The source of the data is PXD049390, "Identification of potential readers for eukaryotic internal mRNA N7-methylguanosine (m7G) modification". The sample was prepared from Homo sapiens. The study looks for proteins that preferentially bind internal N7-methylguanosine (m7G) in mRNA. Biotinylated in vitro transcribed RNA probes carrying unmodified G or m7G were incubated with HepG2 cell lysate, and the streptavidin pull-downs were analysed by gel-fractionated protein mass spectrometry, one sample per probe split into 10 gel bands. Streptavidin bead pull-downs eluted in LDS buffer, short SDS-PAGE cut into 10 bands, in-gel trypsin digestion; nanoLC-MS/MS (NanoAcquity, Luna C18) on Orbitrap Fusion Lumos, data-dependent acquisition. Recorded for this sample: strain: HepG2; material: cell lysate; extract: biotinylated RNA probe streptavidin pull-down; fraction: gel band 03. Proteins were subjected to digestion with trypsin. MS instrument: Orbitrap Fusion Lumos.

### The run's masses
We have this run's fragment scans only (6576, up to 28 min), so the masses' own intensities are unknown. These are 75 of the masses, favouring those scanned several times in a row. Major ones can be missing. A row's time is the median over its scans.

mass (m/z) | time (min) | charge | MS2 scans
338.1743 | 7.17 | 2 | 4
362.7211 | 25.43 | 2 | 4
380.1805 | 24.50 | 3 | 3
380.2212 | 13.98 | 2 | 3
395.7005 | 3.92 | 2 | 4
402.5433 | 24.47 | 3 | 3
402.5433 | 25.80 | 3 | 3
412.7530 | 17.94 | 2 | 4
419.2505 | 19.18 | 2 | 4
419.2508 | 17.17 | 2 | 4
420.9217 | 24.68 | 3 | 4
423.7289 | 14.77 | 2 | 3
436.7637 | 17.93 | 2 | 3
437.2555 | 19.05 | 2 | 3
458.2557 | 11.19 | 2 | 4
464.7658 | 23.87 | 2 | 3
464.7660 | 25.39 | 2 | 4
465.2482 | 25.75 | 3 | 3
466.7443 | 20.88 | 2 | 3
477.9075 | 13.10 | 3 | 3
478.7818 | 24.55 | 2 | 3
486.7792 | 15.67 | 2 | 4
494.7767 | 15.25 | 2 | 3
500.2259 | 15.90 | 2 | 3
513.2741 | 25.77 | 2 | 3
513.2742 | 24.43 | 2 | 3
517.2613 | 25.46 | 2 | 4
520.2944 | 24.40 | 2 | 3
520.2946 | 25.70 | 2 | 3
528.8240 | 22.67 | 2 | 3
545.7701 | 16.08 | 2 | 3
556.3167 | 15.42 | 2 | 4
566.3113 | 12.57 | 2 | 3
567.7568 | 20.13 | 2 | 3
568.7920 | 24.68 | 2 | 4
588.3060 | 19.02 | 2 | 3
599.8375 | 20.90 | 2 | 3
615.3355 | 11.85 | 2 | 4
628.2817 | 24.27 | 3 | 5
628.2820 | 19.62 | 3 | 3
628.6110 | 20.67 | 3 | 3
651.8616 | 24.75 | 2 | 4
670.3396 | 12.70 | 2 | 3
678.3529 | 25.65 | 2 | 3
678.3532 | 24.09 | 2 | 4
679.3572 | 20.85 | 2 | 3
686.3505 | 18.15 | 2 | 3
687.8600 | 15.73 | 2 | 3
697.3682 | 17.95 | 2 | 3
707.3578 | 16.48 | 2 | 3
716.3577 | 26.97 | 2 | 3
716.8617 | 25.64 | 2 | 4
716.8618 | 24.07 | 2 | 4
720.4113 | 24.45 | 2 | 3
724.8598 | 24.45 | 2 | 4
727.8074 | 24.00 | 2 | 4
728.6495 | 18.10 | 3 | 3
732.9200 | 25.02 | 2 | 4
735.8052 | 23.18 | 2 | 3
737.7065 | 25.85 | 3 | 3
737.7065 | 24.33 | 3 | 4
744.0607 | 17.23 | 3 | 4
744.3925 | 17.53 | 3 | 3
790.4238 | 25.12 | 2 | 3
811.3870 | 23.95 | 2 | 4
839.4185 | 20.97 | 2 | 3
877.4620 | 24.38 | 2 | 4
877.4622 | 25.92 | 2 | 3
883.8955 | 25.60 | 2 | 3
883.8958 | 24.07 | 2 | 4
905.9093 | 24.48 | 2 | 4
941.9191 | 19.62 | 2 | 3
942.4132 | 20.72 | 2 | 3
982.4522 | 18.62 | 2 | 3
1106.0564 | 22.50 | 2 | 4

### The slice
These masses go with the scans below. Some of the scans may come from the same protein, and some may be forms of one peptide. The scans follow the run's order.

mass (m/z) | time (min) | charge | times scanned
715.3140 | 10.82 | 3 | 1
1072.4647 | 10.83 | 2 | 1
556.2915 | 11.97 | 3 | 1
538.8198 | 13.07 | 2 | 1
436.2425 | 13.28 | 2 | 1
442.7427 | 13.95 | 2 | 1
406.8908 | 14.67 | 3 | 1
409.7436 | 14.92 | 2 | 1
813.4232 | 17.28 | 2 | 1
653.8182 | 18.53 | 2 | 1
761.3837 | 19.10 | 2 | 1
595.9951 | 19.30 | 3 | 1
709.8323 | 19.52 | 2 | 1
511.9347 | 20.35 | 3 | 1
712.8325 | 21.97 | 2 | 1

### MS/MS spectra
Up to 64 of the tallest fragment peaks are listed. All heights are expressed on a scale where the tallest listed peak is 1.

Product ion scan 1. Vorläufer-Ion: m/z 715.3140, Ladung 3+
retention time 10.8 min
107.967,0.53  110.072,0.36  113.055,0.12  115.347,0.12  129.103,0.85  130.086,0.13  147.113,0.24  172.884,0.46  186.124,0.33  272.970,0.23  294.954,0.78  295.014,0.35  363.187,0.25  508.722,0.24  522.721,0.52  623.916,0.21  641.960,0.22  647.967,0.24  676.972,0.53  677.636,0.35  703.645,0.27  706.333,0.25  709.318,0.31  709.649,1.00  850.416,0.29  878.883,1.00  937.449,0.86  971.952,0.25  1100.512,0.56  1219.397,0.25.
Top candidate: DSGKSEESSHYSTEKESEK
Reliability: 90%
Ions assigned: 110.072 [imm. H], 129.103 [y1-H2O], 130.086 [y1-NH3], 147.113 [y1], 186.124 [int(GK)], 363.187 [y3], 522.721 [b10++], 676.972 [y18+++], 706.333 [y12++], 709.318 [precursor-H2O+++], 709.649 [precursor-NH3+++], 850.416 [y7], 878.883 [y15++], 937.449 [y8], 1100.512 [y9]

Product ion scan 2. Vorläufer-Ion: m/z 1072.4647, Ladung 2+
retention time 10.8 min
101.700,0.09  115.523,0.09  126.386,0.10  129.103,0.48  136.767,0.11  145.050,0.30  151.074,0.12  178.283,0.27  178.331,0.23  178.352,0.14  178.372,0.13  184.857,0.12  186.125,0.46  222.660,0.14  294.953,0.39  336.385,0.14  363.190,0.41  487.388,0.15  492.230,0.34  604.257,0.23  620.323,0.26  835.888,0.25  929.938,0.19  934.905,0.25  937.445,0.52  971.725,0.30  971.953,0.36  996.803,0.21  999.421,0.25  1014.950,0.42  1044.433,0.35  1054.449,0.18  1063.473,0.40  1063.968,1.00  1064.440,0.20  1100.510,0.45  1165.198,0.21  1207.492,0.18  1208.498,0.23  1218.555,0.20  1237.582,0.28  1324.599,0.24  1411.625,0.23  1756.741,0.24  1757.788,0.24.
The same neutral mass as scan 1, at another charge and at about the same time. The peaks in common include scan 1's y3, y8 and y9.
Top candidate: DSGKSEESSHYSTEKESEK
Reliability: 99%
Ions assigned: 129.103 [y1-H2O], 186.125 [int(GK)], 363.190 [y3], 492.230 [y4], 604.257 [b6], 620.323 [y5], 934.905 [b17++], 937.445 [y8], 999.421 [b18++], 1014.950 [y18++], 1044.433 [b10], 1063.473 [precursor-H2O++], 1063.968 [precursor-NH3++], 1100.510 [y9], 1207.492 [b11], 1208.498 [b11 13C], 1237.582 [y10], 1324.599 [y11], 1411.625 [y12], 1756.741 [y15]

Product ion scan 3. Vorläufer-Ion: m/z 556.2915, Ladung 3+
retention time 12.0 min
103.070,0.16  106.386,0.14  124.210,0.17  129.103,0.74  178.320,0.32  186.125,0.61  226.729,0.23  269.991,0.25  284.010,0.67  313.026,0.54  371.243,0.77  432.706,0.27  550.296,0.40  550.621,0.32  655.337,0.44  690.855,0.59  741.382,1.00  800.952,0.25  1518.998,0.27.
Top candidate: GKTANSPGSGARPDPVR
Reliability: 90%
Ions assigned: 186.125 [b2], 371.243 [y3], 550.296 [precursor-H2O+++], 550.621 [precursor-NH3+++], 655.337 [y13++], 690.855 [y14++], 741.382 [y15++]

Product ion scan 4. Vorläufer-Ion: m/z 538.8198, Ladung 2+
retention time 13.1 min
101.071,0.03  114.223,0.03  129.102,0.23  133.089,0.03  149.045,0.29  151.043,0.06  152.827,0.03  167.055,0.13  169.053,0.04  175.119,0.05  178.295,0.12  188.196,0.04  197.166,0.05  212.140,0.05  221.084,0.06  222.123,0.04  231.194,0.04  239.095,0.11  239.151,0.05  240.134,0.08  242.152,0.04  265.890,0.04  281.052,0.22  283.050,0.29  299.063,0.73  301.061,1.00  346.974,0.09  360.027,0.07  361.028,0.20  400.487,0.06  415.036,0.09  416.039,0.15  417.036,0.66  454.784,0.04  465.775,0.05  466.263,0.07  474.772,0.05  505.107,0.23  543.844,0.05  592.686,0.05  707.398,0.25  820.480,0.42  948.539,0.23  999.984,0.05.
Top candidate: KQLGLPHQR
Reliability: 98%
Ions assigned: 101.071 [imm. Q], 175.119 [y1], 239.151 [b2-H2O], 240.134 [b2-NH3], 466.263 [y8-NH3++], 474.772 [y8++], 707.398 [y6], 820.480 [y7], 948.539 [y8]

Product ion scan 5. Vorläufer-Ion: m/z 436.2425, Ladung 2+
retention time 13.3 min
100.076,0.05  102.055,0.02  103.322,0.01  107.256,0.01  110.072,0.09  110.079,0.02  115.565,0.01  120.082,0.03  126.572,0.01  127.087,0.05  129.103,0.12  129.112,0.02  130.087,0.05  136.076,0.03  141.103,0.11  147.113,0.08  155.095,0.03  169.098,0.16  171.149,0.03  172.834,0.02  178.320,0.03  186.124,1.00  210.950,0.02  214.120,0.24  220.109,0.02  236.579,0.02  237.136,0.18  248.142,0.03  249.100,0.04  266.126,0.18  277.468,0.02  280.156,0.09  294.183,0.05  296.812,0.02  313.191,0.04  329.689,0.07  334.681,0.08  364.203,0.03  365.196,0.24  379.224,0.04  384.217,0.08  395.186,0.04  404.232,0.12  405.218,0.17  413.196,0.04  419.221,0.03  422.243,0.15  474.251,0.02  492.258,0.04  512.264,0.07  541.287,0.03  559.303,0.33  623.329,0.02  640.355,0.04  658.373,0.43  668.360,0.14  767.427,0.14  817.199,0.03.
Top candidate: NVVHQFK
Reliability: 99%
Ions assigned: 110.072 [imm. H], 120.082 [imm. F], 129.103 [y1-H2O], 130.087 [y1-NH3], 147.113 [y1], 186.124 [a2], 214.120 [b2], 237.136 [int(VH)], 266.126 [int(HQ)], 280.156 [y4++], 294.183 [y2], 313.191 [b3], 329.689 [y5++], 365.196 [int(VHQ)], 379.224 [y6++], 404.232 [y3-H2O], 405.218 [y3-NH3], 413.196 [int(HQF)], 422.243 [y3], 512.264 [int(VHQF)], 559.303 [y4], 658.373 [y5]

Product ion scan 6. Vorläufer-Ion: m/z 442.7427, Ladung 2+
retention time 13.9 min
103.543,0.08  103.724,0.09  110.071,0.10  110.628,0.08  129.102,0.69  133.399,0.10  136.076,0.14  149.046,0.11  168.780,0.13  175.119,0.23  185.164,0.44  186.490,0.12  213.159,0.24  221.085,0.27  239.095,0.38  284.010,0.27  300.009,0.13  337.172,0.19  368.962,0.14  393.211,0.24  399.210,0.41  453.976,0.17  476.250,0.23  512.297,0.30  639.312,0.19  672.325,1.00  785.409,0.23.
Top candidate: VLC[Carbamidomethyl]LHSR
Reliability: 98%
Ions assigned: 110.071 [imm. H], 175.119 [y1], 185.164 [a2], 213.159 [b2], 393.211 [y6++], 399.210 [y3], 512.297 [y4], 672.325 [y5], 785.409 [y6]

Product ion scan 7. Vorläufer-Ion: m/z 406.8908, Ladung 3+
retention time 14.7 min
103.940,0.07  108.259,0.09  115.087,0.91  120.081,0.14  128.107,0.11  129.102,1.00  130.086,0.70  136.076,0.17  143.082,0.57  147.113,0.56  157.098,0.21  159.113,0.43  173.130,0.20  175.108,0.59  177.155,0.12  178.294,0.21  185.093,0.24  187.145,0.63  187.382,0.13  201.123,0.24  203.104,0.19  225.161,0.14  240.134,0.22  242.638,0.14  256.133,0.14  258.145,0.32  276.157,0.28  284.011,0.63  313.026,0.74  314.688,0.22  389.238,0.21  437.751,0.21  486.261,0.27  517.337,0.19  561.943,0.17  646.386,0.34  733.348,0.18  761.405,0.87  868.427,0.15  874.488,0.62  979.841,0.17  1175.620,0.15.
Top candidate: AATTLDEKIEK
Reliability: 99%
Ions assigned: 115.087 [a2], 129.102 [y1-H2O], 130.086 [y1-NH3], 143.082 [b2], 147.113 [y1], 175.108 [int(TT-CO)], 185.093 [int(TT-H2O)], 203.104 [int(TT)], 258.145 [y2-H2O], 276.157 [y2], 314.688 [y5-H2O++], 389.238 [y3], 437.751 [y7++], 486.261 [int(LDEK)], 517.337 [y4], 646.386 [y5], 761.405 [y6], 874.488 [y7]

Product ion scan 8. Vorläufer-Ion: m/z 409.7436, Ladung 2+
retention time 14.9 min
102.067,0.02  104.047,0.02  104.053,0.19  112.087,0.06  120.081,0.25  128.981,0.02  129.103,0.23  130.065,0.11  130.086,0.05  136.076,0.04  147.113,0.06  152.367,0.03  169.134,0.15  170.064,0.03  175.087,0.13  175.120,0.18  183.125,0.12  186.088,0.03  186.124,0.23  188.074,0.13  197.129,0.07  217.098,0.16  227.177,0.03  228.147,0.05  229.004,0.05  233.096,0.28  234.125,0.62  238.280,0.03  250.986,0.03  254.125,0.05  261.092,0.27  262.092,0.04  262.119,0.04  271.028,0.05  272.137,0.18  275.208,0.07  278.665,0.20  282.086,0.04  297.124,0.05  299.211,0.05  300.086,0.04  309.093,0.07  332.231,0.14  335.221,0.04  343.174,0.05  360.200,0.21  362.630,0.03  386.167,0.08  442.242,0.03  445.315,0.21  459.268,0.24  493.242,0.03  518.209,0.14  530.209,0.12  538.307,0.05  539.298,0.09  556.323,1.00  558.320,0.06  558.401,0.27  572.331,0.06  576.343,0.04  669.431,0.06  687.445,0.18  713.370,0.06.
Top candidate: MEILGKK
Reliability: 99%
Ions assigned: 104.053 [imm. M], 129.103 [y1-H2O], 130.086 [y1-NH3], 147.113 [y1], 233.096 [a2], 261.092 [b2], 275.208 [y2], 299.211 [int(LGK)], 332.231 [y3], 335.221 [y6-H2O++], 445.315 [y4], 558.401 [y5], 669.431 [y6-H2O], 687.445 [y6]

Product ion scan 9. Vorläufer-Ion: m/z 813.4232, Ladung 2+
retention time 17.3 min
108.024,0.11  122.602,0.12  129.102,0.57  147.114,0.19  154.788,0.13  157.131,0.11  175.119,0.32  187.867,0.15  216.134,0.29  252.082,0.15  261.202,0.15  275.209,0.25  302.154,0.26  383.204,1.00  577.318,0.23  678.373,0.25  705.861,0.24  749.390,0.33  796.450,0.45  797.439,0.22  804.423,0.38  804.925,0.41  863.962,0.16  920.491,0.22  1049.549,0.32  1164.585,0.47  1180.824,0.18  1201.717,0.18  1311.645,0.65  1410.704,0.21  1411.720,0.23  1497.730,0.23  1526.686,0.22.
Top candidate: KSVFDEELTNTSKK
Reliability: 99%
Ions assigned: 129.102 [y1-H2O], 147.114 [y1], 216.134 [b2], 275.209 [y2], 678.373 [y6], 705.861 [y12++], 749.390 [y13++], 804.423 [precursor-H2O++], 804.925 [precursor-NH3++], 920.491 [y8], 1049.549 [y9], 1164.585 [y10], 1311.645 [y11], 1410.704 [y12], 1411.720 [y12 13C], 1497.730 [y13]

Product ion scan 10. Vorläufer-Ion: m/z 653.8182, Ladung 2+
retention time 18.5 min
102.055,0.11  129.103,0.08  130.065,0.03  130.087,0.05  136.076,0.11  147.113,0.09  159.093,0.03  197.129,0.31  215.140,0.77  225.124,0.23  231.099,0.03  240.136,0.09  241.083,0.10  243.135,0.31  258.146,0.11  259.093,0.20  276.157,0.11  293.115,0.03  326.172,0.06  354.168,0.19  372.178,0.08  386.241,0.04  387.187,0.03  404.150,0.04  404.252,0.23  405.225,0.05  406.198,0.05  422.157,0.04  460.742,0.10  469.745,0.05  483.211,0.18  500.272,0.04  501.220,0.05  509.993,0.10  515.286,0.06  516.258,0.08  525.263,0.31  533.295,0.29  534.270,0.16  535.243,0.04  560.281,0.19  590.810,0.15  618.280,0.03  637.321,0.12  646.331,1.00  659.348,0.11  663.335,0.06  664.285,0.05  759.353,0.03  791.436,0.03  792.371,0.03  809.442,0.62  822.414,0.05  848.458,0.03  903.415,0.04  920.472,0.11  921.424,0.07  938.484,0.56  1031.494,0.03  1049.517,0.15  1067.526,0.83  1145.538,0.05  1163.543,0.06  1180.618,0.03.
Top candidate: EEKKMQEQEK
Reliability: 99%
Ions assigned: 102.055 [a1], 129.103 [y1-H2O], 130.087 [y1-NH3], 147.113 [y1], 231.099 [a2], 241.083 [b2-H2O], 258.146 [y2-H2O], 259.093 [b2], 276.157 [y2], 386.241 [int(EKK)], 387.187 [b3], 515.286 [b4], 516.258 [y8-NH3++], 646.331 [b5], 792.371 [y6], 903.415 [b7], 1031.494 [b8]

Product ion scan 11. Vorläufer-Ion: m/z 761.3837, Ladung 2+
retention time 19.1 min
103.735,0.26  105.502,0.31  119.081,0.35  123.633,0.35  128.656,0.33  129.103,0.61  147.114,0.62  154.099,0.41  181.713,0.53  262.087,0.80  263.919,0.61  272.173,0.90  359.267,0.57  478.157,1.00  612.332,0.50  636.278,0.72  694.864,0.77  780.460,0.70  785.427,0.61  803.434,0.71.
Top candidate: unidentified

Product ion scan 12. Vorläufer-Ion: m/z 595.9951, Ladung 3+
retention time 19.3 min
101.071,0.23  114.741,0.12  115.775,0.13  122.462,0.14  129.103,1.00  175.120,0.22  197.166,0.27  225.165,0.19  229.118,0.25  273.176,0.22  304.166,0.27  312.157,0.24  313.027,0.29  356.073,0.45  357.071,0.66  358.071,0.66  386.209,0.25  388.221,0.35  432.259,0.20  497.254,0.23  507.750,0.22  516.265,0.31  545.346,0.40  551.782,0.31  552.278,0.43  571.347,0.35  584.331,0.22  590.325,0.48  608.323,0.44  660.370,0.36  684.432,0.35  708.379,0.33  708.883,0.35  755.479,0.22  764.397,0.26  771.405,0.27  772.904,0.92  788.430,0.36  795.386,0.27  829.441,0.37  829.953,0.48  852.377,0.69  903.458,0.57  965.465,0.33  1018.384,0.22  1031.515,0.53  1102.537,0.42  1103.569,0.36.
Top candidate: KLESILAQDQDLKER
Reliability: 99%
Ions assigned: 101.071 [imm. Q], 175.120 [y1], 225.165 [b2-NH3], 229.118 [int(DL)], 273.176 [y4++], 304.166 [y2], 386.209 [y6-NH3++], 432.259 [y3], 507.750 [y8-NH3++], 516.265 [y8++], 545.346 [y4], 551.782 [y9++], 571.347 [b5], 590.325 [precursor-NH3+++], 608.323 [y10++], 660.370 [y5], 684.432 [b6], 708.379 [y12++], 708.883 [y12++ 13C], 755.479 [b7], 764.397 [y13-NH3++], 771.405 [y6-NH3], 772.904 [y13++], 788.430 [y6], 829.441 [y14++], 903.458 [y7], 1031.515 [y8]

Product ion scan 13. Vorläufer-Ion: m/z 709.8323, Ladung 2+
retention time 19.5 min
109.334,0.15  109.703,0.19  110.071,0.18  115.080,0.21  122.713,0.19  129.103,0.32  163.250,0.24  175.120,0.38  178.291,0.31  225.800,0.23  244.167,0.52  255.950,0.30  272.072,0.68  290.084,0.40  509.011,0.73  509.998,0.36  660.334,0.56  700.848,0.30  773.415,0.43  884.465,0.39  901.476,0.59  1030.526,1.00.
Top candidate: EC[Carbamidomethyl]VEQLQLEDR
Reliability: 99%
Ions assigned: 175.120 [y1], 272.072 [b2-H2O], 290.084 [b2], 660.334 [y5], 773.415 [y6], 884.465 [y7-NH3], 901.476 [y7], 1030.526 [y8]

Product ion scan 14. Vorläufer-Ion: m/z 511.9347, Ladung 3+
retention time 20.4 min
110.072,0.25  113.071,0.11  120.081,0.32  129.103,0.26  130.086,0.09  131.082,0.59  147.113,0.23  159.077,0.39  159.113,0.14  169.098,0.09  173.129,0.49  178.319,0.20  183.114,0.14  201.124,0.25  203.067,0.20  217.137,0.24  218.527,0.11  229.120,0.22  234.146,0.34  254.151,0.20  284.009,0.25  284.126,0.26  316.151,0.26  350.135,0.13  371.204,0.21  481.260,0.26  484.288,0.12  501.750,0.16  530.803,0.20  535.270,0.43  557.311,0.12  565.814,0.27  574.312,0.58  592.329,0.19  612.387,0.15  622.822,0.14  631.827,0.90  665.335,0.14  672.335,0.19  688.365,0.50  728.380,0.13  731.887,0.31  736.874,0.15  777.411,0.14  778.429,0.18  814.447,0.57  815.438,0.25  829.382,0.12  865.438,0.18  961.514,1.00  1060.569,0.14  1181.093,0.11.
Top candidate: ASLDSVFSDKLHSK
Reliability: 99%
Ions assigned: 110.072 [imm. H], 120.081 [imm. F], 129.103 [y1-H2O], 130.086 [y1-NH3], 131.082 [a2], 147.113 [y1], 159.077 [b2], 173.129 [int(SL-CO)], 183.114 [int(SL-H2O)], 201.124 [int(SL)], 203.067 [int(DS)], 229.120 [int(LD)], 234.146 [y2], 254.151 [b3-H2O], 316.151 [int(SLD)], 350.135 [int(FSD)], 371.204 [y3], 481.260 [y8++], 484.288 [y4], 530.803 [y9++], 574.312 [y10++], 612.387 [y5], 622.822 [y11-H2O++], 631.827 [y11++], 688.365 [y12++], 731.887 [y13++], 814.447 [y7], 961.514 [y8], 1060.569 [y9]

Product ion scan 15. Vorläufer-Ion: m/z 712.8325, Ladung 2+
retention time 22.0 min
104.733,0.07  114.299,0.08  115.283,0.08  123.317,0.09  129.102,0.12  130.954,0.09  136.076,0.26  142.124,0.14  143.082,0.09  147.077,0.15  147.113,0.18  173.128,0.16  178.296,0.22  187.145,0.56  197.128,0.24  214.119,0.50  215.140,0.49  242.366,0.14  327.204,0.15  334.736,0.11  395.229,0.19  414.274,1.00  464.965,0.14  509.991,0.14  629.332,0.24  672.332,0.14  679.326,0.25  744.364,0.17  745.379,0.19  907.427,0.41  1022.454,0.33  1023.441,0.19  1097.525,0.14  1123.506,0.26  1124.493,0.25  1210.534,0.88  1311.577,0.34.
Top candidate: ITSTDYDSFTFK
Reliability: 99%
Ions assigned: 129.102 [y1-H2O], 136.076 [imm. Y], 147.113 [y1], 187.145 [a2], 197.128 [b2-H2O], 215.140 [b2], 395.229 [y3], 629.332 [y5], 744.364 [y6], 907.427 [y7], 1022.454 [y8], 1123.506 [y9], 1210.534 [y10], 1311.577 [y11]

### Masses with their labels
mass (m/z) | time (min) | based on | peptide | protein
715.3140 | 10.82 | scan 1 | DSGKSEESSHYSTEKESEK | ADAR
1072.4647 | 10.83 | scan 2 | DSGKSEESSHYSTEKESEK | ADAR
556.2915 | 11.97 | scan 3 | GKTANSPGSGARPDPVR | DDX10
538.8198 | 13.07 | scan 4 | KQLGLPHQR | DDX27
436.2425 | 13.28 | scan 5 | NVVHQFK | RSBN1L
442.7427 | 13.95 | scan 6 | VLC[Carbamidomethyl]LHSR | ZNF106
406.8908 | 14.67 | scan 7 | AATTLDEKIEK | DDX27
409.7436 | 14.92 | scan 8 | MEILGKK | RSBN1L (or a close relative)
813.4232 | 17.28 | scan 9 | KSVFDEELTNTSKK | DDX27
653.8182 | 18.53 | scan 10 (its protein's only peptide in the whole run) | EEKKMQEQEK | GOLGA6L2 (rests on one peptide)
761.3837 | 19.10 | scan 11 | unlabelled | -
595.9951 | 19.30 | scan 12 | KLESILAQDQDLKER | DDX10
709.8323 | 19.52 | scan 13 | EC[Carbamidomethyl]VEQLQLEDR | ZNF106
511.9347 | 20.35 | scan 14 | ASLDSVFSDKLHSK | RSBN1L
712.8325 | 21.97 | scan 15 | ITSTDYDSFTFK | PRDM10

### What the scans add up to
- Scans 3 and 12: 2 peptides of Probable ATP-dependent RNA helicase DDX10 (DDX10, Q13206). These scans cover residues 2-18 and 453-467 of its 875 residues.
- Scans 4, 7 and 9: 3 peptides of Probable ATP-dependent RNA helicase DDX27 (DDX27, Q96GQ7). These scans cover residues 82-92, 714-727 and 742-750 of its 765 residues.
- Scans 5, 8 and 14: 3 peptides of Lysine-specific demethylase RSBN1L (RSBN1L, Q6PCB5). These scans cover residues 429-435, 670-676 and 733-746 of its 846 residues. 1 of the peptides could also come from a close relative.
- Scans 6 and 13: 2 peptides of Zinc finger protein 106 (ZNF106, Q9H2Y7). These scans cover residues 1607-1624 of its 1883 residues.